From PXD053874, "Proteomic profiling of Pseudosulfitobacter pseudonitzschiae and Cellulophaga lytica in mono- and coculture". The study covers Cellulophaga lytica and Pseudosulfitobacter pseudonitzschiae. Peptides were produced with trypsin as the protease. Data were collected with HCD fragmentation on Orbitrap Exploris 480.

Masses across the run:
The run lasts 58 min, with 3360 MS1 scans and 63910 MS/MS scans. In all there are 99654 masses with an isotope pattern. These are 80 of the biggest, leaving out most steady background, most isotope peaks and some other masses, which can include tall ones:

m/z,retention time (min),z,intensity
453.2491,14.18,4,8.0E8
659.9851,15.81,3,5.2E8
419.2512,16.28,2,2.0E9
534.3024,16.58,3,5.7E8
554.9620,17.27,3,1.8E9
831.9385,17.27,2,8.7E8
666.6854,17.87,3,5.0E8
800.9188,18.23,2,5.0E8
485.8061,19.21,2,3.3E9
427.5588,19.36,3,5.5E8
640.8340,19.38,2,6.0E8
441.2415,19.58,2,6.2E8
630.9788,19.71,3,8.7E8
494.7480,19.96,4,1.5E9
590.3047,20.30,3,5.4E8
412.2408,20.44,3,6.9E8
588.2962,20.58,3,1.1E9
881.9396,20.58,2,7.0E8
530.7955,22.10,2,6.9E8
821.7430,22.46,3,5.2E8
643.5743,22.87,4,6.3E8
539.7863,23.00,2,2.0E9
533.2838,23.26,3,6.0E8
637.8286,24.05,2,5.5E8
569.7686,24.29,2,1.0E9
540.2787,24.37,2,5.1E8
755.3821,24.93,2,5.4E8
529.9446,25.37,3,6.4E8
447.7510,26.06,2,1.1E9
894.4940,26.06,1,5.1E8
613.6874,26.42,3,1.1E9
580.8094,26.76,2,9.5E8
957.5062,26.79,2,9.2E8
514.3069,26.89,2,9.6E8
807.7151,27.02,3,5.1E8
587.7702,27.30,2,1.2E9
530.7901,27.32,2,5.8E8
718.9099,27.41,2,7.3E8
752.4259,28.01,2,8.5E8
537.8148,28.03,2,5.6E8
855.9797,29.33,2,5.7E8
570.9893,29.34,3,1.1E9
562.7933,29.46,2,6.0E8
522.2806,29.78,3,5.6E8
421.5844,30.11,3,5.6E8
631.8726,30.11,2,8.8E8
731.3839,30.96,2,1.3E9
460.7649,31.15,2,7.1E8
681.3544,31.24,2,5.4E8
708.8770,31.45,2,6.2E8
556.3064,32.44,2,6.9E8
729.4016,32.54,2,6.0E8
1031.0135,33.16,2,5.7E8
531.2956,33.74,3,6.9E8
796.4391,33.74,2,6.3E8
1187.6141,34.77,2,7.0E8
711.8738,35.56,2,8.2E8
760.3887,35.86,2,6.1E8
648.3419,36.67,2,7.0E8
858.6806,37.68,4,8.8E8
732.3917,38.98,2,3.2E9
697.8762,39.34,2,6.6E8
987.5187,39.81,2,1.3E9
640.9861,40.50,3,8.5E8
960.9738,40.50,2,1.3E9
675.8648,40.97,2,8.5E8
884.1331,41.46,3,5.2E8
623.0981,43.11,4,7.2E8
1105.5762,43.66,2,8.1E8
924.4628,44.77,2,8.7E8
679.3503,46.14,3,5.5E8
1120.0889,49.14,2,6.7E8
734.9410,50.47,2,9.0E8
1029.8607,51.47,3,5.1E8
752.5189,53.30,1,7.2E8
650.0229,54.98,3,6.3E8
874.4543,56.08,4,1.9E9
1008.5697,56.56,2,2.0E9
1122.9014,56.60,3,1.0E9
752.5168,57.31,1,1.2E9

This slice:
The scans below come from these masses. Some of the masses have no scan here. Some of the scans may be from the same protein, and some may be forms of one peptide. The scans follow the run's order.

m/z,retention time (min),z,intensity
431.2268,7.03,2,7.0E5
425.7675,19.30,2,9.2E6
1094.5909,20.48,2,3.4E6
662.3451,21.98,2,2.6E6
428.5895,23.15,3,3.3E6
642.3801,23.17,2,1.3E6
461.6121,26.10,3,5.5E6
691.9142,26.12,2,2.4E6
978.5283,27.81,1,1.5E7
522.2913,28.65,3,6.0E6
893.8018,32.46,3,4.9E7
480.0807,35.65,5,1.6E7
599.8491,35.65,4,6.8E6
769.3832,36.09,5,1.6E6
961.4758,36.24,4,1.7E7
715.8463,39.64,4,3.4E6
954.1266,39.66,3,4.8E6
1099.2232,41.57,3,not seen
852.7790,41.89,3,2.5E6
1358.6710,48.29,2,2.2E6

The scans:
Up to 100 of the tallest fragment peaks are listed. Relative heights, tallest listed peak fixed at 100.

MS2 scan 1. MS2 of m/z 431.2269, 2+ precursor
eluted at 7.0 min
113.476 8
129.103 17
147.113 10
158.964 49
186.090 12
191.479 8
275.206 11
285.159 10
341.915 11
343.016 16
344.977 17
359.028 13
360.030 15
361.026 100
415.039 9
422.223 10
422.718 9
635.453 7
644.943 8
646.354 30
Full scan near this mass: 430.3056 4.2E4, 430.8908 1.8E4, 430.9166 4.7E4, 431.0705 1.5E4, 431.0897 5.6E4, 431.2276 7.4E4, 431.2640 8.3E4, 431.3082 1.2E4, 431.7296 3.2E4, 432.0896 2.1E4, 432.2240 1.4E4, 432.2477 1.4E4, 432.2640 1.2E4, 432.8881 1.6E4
Ion assignments: none
Sequence: no confident match

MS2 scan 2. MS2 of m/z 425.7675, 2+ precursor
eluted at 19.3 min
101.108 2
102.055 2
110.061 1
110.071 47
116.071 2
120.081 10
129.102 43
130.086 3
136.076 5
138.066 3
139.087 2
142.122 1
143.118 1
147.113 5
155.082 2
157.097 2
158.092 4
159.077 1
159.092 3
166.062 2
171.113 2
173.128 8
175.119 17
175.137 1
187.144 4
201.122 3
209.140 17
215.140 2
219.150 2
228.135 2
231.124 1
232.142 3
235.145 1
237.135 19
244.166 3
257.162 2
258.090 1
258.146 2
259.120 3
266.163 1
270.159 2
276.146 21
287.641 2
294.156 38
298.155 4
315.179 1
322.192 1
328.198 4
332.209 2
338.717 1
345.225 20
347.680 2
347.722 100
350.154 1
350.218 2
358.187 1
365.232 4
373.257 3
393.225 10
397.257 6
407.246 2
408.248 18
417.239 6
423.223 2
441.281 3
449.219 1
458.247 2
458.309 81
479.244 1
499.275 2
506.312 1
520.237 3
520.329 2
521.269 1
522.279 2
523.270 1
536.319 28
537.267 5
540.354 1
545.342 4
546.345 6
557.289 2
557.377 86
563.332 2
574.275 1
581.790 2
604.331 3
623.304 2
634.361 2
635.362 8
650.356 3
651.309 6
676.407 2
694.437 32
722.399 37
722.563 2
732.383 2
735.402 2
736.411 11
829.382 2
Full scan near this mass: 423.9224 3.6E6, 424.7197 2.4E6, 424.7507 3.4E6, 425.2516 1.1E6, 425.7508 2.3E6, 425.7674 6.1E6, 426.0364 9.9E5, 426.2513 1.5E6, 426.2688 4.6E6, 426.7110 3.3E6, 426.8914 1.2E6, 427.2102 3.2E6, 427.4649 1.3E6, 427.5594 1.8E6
Ion assignments: 175.119 y1, 345.225 y3, 458.309 y4, 557.377 y5, 694.437 y6, 347.722 y6++, 397.257 y7++, 157.097 b2, 294.156 b3, 393.225 b4, 506.312 b5, 563.332 b6, 158.092 y1-NH3, 328.198 y3-NH3, 441.281 y4-NH3, 540.354 y5-NH3, 139.087 b2-H2O, 276.146 b3-H2O, 129.102 a2, 266.163 a3, 365.232 a4, 143.118 internal LG-CO, 171.113 internal LG, 209.140 internal VH-CO, 237.135 internal VH, 350.218 internal HVL, 110.071 Imm-H
Sequence: GVHVLGIR, probability 99%

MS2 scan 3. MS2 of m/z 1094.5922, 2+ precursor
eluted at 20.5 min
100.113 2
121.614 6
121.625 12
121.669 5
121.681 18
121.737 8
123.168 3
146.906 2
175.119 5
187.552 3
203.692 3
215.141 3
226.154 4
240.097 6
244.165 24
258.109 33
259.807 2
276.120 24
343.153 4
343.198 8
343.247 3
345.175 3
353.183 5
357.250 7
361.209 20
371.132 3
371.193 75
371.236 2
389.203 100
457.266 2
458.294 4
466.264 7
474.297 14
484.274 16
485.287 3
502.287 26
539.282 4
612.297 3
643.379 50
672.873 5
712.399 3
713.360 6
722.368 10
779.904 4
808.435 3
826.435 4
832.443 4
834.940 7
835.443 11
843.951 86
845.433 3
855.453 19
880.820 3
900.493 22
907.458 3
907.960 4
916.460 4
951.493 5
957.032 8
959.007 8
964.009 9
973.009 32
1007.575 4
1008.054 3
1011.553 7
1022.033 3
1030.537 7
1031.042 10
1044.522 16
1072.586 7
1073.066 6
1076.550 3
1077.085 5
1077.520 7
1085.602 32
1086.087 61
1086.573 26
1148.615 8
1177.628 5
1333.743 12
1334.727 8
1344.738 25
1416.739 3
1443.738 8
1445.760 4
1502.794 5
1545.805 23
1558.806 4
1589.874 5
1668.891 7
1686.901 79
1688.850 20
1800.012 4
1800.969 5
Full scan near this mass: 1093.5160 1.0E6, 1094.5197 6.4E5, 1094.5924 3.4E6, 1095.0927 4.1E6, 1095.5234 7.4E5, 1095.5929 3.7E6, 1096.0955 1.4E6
Ion assignments: none
Sequence: no reliable match

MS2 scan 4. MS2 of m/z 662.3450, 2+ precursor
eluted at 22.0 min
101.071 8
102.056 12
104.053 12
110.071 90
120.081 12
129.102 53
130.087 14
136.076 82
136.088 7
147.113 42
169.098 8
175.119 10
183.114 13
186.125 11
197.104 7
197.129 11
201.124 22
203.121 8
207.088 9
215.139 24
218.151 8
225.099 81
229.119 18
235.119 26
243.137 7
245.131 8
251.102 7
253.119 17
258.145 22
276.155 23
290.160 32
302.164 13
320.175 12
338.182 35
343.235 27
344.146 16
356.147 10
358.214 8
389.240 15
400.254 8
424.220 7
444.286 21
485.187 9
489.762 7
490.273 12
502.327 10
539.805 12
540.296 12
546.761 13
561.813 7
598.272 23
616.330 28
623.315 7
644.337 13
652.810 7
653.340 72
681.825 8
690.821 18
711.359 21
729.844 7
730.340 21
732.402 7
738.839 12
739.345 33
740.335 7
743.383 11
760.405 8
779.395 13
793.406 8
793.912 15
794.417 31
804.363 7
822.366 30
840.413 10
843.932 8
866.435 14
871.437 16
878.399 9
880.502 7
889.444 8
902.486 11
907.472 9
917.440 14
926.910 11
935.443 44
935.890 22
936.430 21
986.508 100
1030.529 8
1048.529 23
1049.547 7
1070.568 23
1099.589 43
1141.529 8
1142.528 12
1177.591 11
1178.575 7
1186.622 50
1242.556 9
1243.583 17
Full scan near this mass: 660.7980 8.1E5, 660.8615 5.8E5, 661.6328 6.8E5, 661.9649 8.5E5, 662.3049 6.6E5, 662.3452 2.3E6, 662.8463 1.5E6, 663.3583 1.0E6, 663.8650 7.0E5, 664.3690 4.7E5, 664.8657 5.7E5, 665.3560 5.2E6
Ion assignments: 147.113 y1, 276.155 y2, 389.240 y3, 502.327 y4, 760.405 y6, 889.444 y7, 986.508 y8, 1099.589 y9, 1186.622 y10, 225.099 b2, 338.182 b3, 822.366 b7, 935.443 b8, 1048.529 b9, 1177.591 b10, 129.102 y1-H2O, 130.087 y1-NH3, 258.145 y2-H2O, 743.383 y6-NH3, 871.437 y7-H2O, 207.088 b2-H2O, 320.175 b3-H2O, 804.363 b7-H2O, 917.440 b8-H2O, 1030.529 b9-H2O, 197.104 a2, 653.340 parent-H2O++, 183.114 internal SL-H2O, 201.124 internal SL, 356.147 internal PEE, 485.187 internal PEEE, 598.272 internal PEEEL, 711.359 internal PEEELI, 102.056 Imm-E, 110.071 Imm-H
Sequence: HSLPEEELIEK, probability 99%
Probably mixed in: LDDYPHTGSMSYGDTPVK, 3+, precursor 661.63. Ions: 229.119 b2, 343.235 y3, 344.146 b3, 444.286 y4, 616.330 y6, 779.395 y7, 1141.529 y11

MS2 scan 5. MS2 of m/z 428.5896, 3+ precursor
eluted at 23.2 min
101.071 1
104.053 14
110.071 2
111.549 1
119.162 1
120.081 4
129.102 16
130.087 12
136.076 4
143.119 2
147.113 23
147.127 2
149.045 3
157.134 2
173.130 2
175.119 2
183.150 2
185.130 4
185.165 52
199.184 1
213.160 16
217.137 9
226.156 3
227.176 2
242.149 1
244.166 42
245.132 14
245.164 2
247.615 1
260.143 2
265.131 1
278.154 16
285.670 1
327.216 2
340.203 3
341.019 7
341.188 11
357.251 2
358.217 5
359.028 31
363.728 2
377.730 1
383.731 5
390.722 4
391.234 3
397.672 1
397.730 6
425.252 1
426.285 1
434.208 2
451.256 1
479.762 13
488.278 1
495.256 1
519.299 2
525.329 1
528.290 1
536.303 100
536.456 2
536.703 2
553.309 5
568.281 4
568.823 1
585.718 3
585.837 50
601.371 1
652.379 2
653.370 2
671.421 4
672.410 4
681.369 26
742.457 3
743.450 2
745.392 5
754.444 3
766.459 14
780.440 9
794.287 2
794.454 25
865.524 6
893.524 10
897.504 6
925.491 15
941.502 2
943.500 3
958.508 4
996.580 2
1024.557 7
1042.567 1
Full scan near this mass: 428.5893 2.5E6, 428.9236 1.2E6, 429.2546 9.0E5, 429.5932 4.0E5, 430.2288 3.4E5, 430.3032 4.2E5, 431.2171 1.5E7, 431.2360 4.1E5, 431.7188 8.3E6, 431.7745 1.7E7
Ion assignments: 147.113 y1, 278.154 y2, 391.234 y3, 519.299 y4, 745.392 y6, 958.508 y8, 479.762 y8++, 536.303 y9++, 585.837 y10++, 213.160 b2, 893.524 b8, 129.102 y1-H2O, 130.087 y1-NH3, 260.143 y2-H2O, 185.165 a2, 865.524 a8, 217.137 internal IM-CO, 242.149 internal QI, 245.132 internal IM, 327.216 internal LGR, 426.285 internal VLGR, 101.071 Imm-Q, 104.053 Imm-M
Sequence: IVLGRPEQIMK, probability 99%

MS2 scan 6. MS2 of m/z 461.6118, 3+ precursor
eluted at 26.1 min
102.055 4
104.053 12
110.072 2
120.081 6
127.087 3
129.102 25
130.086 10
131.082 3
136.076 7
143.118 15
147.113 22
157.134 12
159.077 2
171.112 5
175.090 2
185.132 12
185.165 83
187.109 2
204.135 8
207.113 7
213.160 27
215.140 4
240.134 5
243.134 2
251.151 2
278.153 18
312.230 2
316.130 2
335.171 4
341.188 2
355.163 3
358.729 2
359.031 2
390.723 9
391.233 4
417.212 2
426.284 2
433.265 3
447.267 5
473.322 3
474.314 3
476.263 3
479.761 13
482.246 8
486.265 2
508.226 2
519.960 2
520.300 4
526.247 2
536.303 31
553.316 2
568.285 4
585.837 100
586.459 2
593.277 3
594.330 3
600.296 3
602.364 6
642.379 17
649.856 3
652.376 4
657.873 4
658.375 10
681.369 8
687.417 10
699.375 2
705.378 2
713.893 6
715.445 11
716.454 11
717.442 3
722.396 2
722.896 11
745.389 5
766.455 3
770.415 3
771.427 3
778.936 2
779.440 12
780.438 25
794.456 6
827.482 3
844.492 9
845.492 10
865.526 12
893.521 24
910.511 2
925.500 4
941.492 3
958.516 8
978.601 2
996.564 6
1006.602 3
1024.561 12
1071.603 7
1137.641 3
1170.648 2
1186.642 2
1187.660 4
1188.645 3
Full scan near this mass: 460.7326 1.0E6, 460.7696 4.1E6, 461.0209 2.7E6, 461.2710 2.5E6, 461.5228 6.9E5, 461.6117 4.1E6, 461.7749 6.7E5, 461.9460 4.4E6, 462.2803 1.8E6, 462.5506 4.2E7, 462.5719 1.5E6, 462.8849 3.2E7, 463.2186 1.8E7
Compared with scan 5, the neutral mass is about 99.07 Da heavier. Recurring here: scan 5's y1, y2, y6, y8, y8++, y9++ and y10++. Moved by the same mass: scan 5's b2 to 312.230 (b3 here).
Ion assignments: 147.113 y1, 278.153 y2, 745.389 y6, 958.516 y8, 479.761 y8++, 1071.603 y9, 536.303 y9++, 585.837 y10++, 642.379 y11++, 213.160 b2, 312.230 b3, 129.102 y1-H2O, 130.086 y1-NH3, 941.492 y8-NH3, 185.165 a2, 143.118 internal LG-CO, 171.112 internal LG, 355.163 internal PEQ, 426.284 internal VLGR, 102.055 Imm-E, 104.053 Imm-M
Sequence: VIVLGRPEQIMK, probability 99%
Probably mixed in: IAVIEKDNIELERLGK, 4+, precursor 460.77. Ions: 204.135 y2, 473.322 y4, 602.364 y5, 715.445 y6, 844.492 y7, 1186.642 y10

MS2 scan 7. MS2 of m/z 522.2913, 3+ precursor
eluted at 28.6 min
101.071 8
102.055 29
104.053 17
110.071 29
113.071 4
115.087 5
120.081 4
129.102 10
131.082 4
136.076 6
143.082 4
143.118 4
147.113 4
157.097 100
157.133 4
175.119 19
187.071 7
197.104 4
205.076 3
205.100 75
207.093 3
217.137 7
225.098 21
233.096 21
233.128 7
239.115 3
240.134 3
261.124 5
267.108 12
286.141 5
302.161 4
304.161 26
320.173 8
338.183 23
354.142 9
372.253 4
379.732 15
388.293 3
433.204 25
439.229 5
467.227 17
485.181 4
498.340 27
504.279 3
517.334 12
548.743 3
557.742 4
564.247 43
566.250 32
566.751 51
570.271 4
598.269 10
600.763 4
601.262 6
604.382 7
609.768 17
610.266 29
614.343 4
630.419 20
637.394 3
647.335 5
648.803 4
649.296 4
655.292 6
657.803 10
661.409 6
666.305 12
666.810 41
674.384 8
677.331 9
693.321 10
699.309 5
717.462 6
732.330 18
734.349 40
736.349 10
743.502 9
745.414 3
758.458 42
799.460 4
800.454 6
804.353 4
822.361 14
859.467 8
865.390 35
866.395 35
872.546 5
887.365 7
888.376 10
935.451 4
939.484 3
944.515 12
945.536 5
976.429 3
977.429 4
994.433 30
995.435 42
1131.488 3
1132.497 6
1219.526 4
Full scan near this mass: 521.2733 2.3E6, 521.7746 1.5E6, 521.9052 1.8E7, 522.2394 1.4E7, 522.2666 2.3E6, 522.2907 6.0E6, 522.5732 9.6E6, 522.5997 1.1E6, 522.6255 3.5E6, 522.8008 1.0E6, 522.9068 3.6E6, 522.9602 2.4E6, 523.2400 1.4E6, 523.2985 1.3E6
Compared with scan 4, the neutral mass is about 241.18 Da heavier. Shared peaks include scan 4's b2, b3, b7, b8 and y1. Moved by the same mass: that scan's y2 to 517.334 (y4 here), y3 to 630.419 (y5 here), y4 to 743.502 (y6 here).
Ion assignments: 147.113 y1, 388.293 y3, 517.334 y4, 630.419 y5, 743.502 y6, 372.253 y6++, 872.546 y7, 614.343 y10++, 225.098 b2, 338.183 b3, 693.321 b6, 822.361 b7, 935.451 b8, 129.102 y1-H2O, 320.173 b3-H2O, 804.353 b7-H2O, 197.104 a2, 102.055 Imm-E, 110.071 Imm-H
Sequence: HSLPEEELIEKLK, probability 90%
Probably mixed in: TMLSHEMGLMEER, 3+, precursor 521.91. Ions: 175.119 y1, 233.096 b2, 304.161 y2, 433.204 y3, 564.247 y4, 570.271 b5, 677.331 y5, 699.309 b6, 734.349 y6, 865.390 y7, 994.433 y8, 1131.488 y9

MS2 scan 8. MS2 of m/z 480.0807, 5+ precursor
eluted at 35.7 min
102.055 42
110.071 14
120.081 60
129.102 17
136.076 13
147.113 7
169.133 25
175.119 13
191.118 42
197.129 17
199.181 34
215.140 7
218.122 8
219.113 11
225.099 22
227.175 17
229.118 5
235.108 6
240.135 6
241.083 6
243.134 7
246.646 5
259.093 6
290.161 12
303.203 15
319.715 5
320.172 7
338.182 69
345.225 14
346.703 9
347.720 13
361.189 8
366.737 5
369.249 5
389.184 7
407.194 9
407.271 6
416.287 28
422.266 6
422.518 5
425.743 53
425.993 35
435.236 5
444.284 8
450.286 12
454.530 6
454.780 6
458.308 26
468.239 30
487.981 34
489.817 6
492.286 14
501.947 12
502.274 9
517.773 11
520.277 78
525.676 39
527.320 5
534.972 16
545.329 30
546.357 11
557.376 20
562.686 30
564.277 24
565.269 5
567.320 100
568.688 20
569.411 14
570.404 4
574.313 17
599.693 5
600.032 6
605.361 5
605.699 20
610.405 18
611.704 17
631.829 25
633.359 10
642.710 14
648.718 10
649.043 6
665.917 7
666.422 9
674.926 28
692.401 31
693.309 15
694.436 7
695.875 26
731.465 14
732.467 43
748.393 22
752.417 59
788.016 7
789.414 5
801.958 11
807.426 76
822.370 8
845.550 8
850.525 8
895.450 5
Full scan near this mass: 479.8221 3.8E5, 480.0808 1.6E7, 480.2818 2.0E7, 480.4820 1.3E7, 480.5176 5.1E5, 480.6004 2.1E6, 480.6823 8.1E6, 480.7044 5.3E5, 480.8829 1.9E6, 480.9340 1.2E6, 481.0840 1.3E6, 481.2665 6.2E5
Relative to scan 7, the neutral mass is about 831.52 Da heavier. The peaks in common include scan 7's b2, b3 and b7. Moved by the same mass, divided by the ion's charge: scan 7's y6++ to 788.016 (y14++ here).
Ion assignments: 175.119 y1, 345.225 y3, 458.308 y4, 557.376 y5, 694.436 y6, 347.720 y6++, 850.525 y8, 489.817 y9++, 546.357 y10++, 610.405 y11++, 407.271 y11+++, 674.926 y12++, 450.286 y12+++, 731.465 y13++, 487.981 y13+++, 788.016 y14++, 525.676 y14+++, 568.688 y15+++, 611.704 y16+++, 225.099 b2, 338.182 b3, 435.236 b4, 218.122 b4++, 564.277 b5, 822.370 b7, 665.917 y12-H2O++, 320.172 b3-H2O, 102.055 Imm-E, 110.071 Imm-H, 666.422 y12-H2O++ iso1
Sequence: HSLPEEELIEKLKGVHVLGIR, probability 99%
Probably mixed in: KYDIIDFELGVK, 3+, precursor 480.60. Ions: 147.113 y1, 303.203 y3, 407.194 b3, 416.287 y4, 520.277 b4, 545.329 y5, 633.359 b5, 692.401 y6, 748.393 b6, 807.426 y7

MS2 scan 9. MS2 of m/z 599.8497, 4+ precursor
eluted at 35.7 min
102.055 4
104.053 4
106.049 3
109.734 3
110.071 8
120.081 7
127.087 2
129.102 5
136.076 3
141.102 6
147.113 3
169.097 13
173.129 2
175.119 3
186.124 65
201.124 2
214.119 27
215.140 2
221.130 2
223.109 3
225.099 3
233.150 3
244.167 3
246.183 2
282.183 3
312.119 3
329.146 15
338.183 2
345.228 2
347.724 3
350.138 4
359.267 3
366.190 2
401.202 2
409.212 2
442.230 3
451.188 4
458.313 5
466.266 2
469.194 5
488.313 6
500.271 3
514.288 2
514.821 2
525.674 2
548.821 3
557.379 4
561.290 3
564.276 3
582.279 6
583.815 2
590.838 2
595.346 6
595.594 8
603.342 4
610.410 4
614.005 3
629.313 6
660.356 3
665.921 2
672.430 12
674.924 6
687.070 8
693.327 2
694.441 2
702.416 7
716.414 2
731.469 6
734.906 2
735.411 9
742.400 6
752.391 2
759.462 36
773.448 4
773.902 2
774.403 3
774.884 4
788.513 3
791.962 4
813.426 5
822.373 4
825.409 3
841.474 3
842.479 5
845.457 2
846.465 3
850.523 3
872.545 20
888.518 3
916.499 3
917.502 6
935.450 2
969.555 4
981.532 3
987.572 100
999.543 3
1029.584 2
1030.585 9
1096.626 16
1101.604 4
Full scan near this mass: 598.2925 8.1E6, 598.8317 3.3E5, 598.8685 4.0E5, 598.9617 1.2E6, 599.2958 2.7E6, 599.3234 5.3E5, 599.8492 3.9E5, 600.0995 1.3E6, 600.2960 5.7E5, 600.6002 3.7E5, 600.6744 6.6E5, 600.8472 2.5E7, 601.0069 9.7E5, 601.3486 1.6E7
Same neutral mass as scan 8, at another charge and at about the same time. Recurring here: scan 8's y5, y6, y6++, y8, y11++, y12++, y13++ and y14+++.
Ion assignments: 175.119 y1, 345.228 y3, 458.313 y4, 557.379 y5, 694.441 y6, 347.724 y6++, 850.523 y8, 610.410 y11++, 674.924 y12++, 731.469 y13++, 525.674 y14+++, 687.070 y18+++, 225.099 b2, 338.183 b3, 564.276 b5, 693.327 b6, 822.373 b7, 935.450 b8, 614.005 b16+++, 665.921 y12-H2O++, 595.346 parent-H2O++++, 595.594 parent-NH3++++, 102.055 Imm-E, 110.071 Imm-H
Sequence: HSLPEEELIEKLKGVHVLGIR, probability 90%
Probably mixed in: NVDLSALEIVK, 2+, precursor 600.85. Ions: 147.113 y1, 214.119 b2, 246.183 y2, 329.146 b3, 359.267 y3, 442.230 b4, 488.313 y4, 672.430 y6, 759.462 y7, 872.545 y8, 987.572 y9

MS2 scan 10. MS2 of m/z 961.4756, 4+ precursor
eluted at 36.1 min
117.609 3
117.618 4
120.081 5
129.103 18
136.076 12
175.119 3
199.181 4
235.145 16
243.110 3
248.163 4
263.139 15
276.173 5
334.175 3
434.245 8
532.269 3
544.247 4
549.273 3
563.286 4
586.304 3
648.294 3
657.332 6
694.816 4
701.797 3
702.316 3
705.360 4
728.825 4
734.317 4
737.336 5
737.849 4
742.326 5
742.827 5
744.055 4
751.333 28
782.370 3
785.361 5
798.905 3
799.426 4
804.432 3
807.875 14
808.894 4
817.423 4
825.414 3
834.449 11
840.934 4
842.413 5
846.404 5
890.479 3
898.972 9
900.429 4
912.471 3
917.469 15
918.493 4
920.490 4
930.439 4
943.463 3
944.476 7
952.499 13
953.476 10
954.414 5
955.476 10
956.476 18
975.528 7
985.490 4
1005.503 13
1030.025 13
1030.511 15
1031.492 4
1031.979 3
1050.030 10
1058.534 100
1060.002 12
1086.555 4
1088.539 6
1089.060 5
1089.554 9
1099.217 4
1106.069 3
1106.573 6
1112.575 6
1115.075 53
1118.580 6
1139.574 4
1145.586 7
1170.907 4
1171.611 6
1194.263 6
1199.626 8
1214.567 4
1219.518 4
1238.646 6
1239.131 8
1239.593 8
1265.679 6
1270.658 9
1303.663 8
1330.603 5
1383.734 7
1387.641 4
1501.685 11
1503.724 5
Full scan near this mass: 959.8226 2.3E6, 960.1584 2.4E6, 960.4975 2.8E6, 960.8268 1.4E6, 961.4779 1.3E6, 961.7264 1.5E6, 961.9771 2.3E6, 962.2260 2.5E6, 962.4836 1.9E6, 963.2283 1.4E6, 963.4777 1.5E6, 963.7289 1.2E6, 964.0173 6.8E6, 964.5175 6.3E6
Ion assignments: 434.245 y3, 563.286 y4, 975.528 y8, 1112.575 y9, 1199.626 y10, 1270.658 y11, 1383.734 y12, 834.449 y15++, 898.972 y16++, 956.476 y17++, 1030.025 y18++, 1058.534 y19++, 1115.075 y20++, 1171.611 y21++, 1194.263 y32+++, 263.139 b2, 334.175 b3, 549.273 b5, 1330.603 b11, 1387.641 b12, 1501.685 b13, 751.333 b13++, 807.875 b14++, 129.103 y1-H2O, 1050.030 y19-NH3++, 1106.069 y20-H2O++, 1106.573 y20-NH3++, 953.476 b8-H2O, 742.326 b13-H2O++, 742.827 b13-NH3++, 235.145 a2, 276.173 internal FK, 120.081 Imm-F, 136.076 Imm-Y
Sequence: VYANTFKFDEDGNIIGFDEANVLASHNGKIEC[+71.0371]LK, probability 90%

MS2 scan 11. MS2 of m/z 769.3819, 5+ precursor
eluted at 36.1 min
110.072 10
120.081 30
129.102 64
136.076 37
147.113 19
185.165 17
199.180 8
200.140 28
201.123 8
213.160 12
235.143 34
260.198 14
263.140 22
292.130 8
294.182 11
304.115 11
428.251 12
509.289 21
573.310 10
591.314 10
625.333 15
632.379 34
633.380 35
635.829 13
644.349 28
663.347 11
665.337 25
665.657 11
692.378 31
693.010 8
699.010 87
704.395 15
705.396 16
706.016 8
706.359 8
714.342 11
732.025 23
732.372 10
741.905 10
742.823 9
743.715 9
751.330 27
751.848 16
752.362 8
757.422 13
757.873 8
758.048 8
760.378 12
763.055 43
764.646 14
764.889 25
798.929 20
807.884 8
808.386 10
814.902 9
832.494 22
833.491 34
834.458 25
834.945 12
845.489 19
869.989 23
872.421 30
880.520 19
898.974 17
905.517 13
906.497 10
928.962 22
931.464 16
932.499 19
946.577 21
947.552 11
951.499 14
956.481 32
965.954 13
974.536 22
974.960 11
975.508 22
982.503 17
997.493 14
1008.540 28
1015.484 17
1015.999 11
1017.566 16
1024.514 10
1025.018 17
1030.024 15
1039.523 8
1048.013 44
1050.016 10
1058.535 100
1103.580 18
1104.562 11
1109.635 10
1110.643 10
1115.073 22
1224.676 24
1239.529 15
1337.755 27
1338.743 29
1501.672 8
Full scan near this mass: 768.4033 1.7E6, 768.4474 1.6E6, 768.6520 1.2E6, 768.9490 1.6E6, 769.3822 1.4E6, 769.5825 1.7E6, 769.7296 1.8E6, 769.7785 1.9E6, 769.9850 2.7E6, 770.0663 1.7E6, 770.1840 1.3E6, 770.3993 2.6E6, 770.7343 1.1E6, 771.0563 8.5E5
Same neutral mass as scan 10, in a different charge state and at about the same time. Shared peaks include that scan's b13++, b14++, y15++, y16++, y17++, y18++, y19++ and y20++.
Ion assignments: 147.113 y1, 260.198 y2, 635.829 y11++, 692.378 y12++, 741.905 y13++, 798.929 y14++, 834.458 y15++, 898.974 y16++, 956.481 y17++, 1030.024 y18++, 1058.535 y19++, 706.016 y19+++, 1115.073 y20++, 743.715 y20+++, 263.140 b2, 1501.672 b13, 751.330 b13++, 807.884 b14++, 129.102 y1-H2O, 591.314 y10-H2O++, 1050.016 y19-NH3++, 742.823 b13-NH3++, 235.143 a2, 110.072 Imm-H, 120.081 Imm-F, 136.076 Imm-Y, 808.386 b14++ iso1
Sequence: VYANTFKFDEDGNIIGFDEANVLASHNGKIEC[+71.0371]LK, probability 90%
Probably mixed in: AKLDYISIPIQFK, 2+, precursor 768.45. Ions: 200.140 b2, 294.182 y2, 428.251 b4, 632.379 y5, 704.395 b6, 832.494 y7

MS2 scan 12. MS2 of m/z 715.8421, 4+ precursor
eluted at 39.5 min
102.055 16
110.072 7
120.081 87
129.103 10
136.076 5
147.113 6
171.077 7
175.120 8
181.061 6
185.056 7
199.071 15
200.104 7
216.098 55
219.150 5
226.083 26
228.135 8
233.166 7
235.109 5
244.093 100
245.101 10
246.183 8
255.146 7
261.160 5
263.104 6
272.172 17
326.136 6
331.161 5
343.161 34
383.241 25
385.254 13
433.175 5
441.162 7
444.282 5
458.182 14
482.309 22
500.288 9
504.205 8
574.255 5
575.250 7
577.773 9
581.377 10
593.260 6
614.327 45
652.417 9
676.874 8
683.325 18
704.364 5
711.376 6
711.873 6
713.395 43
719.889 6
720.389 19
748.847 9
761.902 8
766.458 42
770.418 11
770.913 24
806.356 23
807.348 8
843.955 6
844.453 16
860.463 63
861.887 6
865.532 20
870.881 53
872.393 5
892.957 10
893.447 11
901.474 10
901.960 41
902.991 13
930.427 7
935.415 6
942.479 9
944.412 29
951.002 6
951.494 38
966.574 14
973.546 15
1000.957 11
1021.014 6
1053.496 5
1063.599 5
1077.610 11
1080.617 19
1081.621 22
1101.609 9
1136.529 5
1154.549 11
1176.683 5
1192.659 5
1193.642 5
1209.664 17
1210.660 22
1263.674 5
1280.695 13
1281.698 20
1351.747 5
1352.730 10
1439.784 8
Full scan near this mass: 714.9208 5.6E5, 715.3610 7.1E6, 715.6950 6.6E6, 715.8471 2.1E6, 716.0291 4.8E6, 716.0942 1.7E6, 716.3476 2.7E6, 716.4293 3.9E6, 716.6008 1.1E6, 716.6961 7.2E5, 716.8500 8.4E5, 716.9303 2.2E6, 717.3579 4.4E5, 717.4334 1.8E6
Ion assignments: 175.120 y1, 272.172 y2, 385.254 y3, 500.288 y4, 614.327 y5, 713.395 y6, 860.463 y7, 973.546 y8, 1053.496 b10, 1154.549 b11, 577.773 b11++, 683.325 b13++, 748.847 b14++, 806.356 b15++, 870.881 b16++, 944.412 b17++, 1000.957 b18++, 255.146 y2-NH3, 343.161 b7-NH3++, 1136.529 b11-H2O, 935.415 b17-H2O++, 102.055 Imm-E, 110.072 Imm-H, 120.081 Imm-F
Sequence: DKATTNADHVTPNMDEFLFVNDLPR, probability 90%

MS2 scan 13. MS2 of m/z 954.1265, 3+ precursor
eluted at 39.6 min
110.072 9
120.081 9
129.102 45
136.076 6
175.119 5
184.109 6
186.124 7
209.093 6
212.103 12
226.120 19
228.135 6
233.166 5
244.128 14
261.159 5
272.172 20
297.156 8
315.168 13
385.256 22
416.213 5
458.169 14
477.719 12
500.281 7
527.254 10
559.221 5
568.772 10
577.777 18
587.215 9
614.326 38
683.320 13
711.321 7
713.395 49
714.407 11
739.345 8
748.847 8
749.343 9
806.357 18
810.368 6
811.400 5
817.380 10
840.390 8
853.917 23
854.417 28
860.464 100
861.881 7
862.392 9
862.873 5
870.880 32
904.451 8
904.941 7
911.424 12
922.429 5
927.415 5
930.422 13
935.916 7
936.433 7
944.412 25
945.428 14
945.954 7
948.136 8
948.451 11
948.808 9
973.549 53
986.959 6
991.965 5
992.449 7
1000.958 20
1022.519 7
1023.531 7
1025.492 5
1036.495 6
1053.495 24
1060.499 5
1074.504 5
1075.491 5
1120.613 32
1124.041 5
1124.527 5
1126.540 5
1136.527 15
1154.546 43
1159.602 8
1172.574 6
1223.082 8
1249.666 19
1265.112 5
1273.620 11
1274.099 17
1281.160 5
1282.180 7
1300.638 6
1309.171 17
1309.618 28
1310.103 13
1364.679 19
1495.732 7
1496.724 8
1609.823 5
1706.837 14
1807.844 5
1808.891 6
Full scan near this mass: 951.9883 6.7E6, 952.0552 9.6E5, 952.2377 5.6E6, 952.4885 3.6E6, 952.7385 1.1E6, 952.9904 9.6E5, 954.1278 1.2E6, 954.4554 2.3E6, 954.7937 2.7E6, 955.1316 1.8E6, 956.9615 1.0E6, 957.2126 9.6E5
The same neutral mass as scan 12, in a different charge state and at about the same time. The peaks in common include scan 12's y1, y2, y3, y4, y5, y6, y7 and y8.
Ion assignments: 175.119 y1, 272.172 y2, 385.256 y3, 500.281 y4, 614.326 y5, 713.395 y6, 860.464 y7, 973.549 y8, 1120.613 y9, 1249.666 y10, 1364.679 y11, 1495.732 y12, 1706.837 y14, 853.917 y14++, 1807.844 y15, 904.451 y15++, 1022.519 y17++, 1172.574 y20++, 1223.082 y21++, 1273.620 y22++, 244.128 b2, 315.168 b3, 416.213 b4, 817.380 b8, 477.719 b9++, 1053.495 b10, 527.254 b10++, 1154.546 b11, 577.777 b11++, 683.320 b13++, 748.847 b14++, 806.357 b15++, 870.880 b16++, 944.412 b17++, 1000.958 b18++, 1074.504 b19++, 1124.041 b20++, 1265.112 y22-NH3++, 226.120 b2-H2O, 297.156 b3-H2O, 936.433 b9-H2O, 1136.527 b11-H2O, 568.772 b11-H2O++, 861.881 b16-H2O++, 935.916 b17-NH3++, 991.965 b18-H2O++, 992.449 b18-NH3++, 948.136 parent-H2O+++, 948.451 parent-NH3+++, 184.109 internal PN-CO, 212.103 internal PN, 233.166 internal FL-CO, 261.159 internal FL, 458.169 internal PNMD, 587.215 internal PNMDE, 110.072 Imm-H, 120.081 Imm-F, 749.343 b14++ iso1, 854.417 y14++ iso1, 1496.724 y12 iso1
Sequence: DKATTNADHVTPNMDEFLFVNDLPR, probability 99%

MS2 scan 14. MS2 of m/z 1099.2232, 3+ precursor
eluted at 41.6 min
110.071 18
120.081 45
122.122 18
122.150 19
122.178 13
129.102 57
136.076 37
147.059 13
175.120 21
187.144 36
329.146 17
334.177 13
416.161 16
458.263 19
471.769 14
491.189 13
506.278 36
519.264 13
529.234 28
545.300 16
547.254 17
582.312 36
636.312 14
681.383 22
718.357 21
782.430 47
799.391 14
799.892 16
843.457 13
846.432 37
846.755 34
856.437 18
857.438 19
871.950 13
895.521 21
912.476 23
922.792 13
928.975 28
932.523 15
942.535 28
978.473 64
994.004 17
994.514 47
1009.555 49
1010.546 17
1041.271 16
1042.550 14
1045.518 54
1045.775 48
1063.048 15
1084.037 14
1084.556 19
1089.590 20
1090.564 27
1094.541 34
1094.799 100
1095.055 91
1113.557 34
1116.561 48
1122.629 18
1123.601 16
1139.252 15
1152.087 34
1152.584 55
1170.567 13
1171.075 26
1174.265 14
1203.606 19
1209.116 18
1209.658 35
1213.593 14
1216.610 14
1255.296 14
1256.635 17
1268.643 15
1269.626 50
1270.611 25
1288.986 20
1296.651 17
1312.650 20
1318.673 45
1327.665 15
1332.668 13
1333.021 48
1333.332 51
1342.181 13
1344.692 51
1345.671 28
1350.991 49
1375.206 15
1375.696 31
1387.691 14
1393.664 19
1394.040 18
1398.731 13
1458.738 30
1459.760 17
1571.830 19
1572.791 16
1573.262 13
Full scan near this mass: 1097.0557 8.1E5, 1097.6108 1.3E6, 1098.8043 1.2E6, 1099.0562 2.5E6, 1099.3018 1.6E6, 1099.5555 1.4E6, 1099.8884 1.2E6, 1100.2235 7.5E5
Ion assignments: 932.523 y8, 1344.692 y12, 1458.738 y13, 1571.830 y14, 1116.561 y20++, 1152.087 y21++, 1318.673 y24++, 1375.206 y25++, 547.254 b5, 129.102 y1-H2O, 458.263 y8-NH3++, 1327.665 y12-NH3, 416.161 b4-H2O, 529.234 b5-H2O, 519.264 a5, 136.076 Imm-Y, 1152.584 y21++ iso1, 1375.696 y25++ iso1
Sequence: TGC[+71.0371]TIIGYIAPDGDYIINPEADLQLESKSK, probability 90%

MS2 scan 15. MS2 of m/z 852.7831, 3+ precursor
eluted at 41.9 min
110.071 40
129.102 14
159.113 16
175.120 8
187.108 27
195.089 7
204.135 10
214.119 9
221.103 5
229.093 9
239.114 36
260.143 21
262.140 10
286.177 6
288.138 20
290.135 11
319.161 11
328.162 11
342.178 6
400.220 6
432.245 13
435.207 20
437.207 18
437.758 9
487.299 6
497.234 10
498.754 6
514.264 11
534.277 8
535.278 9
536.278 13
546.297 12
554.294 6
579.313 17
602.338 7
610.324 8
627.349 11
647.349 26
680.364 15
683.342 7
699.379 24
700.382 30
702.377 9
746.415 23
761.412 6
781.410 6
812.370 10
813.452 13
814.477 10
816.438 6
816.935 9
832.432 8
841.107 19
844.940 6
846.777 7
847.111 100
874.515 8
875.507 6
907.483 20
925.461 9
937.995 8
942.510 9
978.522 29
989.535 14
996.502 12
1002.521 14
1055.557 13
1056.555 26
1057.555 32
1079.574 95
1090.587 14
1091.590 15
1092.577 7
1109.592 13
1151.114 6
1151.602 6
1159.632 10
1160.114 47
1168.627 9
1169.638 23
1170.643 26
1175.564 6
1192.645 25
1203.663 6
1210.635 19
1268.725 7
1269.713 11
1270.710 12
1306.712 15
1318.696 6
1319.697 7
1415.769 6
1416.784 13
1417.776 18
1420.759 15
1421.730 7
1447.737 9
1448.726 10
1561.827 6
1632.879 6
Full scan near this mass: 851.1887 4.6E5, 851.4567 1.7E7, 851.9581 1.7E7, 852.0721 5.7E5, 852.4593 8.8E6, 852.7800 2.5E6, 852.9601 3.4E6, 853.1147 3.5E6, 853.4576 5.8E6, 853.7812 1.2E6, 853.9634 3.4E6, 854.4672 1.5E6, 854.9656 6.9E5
Ion assignments: 175.120 y1, 546.297 y5, 647.349 y6, 746.415 y7, 874.515 y8, 437.758 y8++, 989.535 y9, 1090.587 y10, 1203.663 y11, 602.338 y11++, 1318.696 y12, 1447.737 y13, 816.438 y15++, 239.114 b2, 554.294 b5, 683.342 b6, 342.178 b6++, 812.370 b7, 925.461 b8, 996.502 b9, 498.754 b9++, 1109.592 b10, 1151.114 y21-NH3++, 221.103 b2-H2O, 536.278 b5-H2O, 1091.590 b10-H2O, 1448.726 b13-H2O, 846.777 parent-H2O+++, 847.111 parent-NH3+++, 110.071 Imm-H, 816.935 y15++ iso1, 1319.697 y12 iso1
Sequence: HTTTLEEIAIEDLTDKVTGNSLR, probability 99%

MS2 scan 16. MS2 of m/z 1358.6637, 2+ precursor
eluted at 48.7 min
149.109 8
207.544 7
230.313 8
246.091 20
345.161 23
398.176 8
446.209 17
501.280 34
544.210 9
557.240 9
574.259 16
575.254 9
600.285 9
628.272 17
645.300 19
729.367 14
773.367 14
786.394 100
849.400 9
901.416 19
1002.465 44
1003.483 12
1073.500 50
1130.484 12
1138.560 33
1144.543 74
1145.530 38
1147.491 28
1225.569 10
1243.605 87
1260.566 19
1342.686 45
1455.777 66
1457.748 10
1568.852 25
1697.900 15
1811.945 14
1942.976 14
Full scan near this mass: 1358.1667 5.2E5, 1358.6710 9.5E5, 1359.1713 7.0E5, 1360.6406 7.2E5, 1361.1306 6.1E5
Ion assignments: none
Sequence: none found
Seems to contain ions of: NMVTGAAQMDGAILVVAATDGPMPQTR, 2+, precursor 1358.17. Ions: 246.091 b2, 345.161 b3, 446.209 b4, 501.280 y4, 645.300 b7, 729.367 y6, 773.367 b8, 786.394 y7, 901.416 y8, 1002.465 y9, 1073.500 y10, 1144.543 y11, 1147.491 b12, 1243.605 y12, 1260.566 b13, 1342.686 y13, 1568.852 y15, 1942.976 y19

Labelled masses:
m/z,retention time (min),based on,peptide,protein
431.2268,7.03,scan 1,no label,-
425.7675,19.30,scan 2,GVHVLGIR,D-3-phosphoglycerate dehydrogenase (F0RHP6)
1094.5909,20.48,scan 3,no label,-
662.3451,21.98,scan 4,HSLPEEELIEK,D-3-phosphoglycerate dehydrogenase (F0RHP6)
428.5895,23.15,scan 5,IVLGRPEQIMK,TrkA-N domain protein (F0RA44)
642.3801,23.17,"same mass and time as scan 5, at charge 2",IVLGRPEQIMK,TrkA-N domain protein (F0RA44)
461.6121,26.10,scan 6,VIVLGRPEQIMK,TrkA-N domain protein (F0RA44)
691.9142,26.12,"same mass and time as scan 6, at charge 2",VIVLGRPEQIMK,TrkA-N domain protein (F0RA44)
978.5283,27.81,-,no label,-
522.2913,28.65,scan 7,HSLPEEELIEKLK,D-3-phosphoglycerate dehydrogenase (F0RHP6)
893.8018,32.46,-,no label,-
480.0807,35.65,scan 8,HSLPEEELIEKLKGVHVLGIR,D-3-phosphoglycerate dehydrogenase (F0RHP6)
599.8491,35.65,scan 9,HSLPEEELIEKLKGVHVLGIR,D-3-phosphoglycerate dehydrogenase (F0RHP6)
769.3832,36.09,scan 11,VYANTFKFDEDGNIIGFDEANVLASHNGKIEC[+71.0371]LK,D-3-phosphoglycerate dehydrogenase (F0RHP6)
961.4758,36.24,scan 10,VYANTFKFDEDGNIIGFDEANVLASHNGKIEC[+71.0371]LK,D-3-phosphoglycerate dehydrogenase (F0RHP6)
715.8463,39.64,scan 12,DKATTNADHVTPNMDEFLFVNDLPR,D-3-phosphoglycerate dehydrogenase (F0RHP6)
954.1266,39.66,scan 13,DKATTNADHVTPNMDEFLFVNDLPR,D-3-phosphoglycerate dehydrogenase (F0RHP6)
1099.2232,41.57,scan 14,TGC[+71.0371]TIIGYIAPDGDYIINPEADLQLESKSK,TrkA-N domain protein (F0RA44)
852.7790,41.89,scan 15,HTTTLEEIAIEDLTDKVTGNSLR,TrkA-N domain protein (F0RA44)
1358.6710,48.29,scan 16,no label,-

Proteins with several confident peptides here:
- Scans 2, 4, 7, 8, 9, 10, 11, 12 and 13: 6 peptides of D-3-phosphoglycerate dehydrogenase (Celly_0320, F0RHP6). These scans cover residues 129-162, 201-225 and 262-282 of its 630 residues.
- Scans 5, 6, 14 and 15: 4 peptides of TrkA-N domain protein (Celly_0538, F0RA44). These scans cover residues 258-280 and 288-329 of its 337 residues.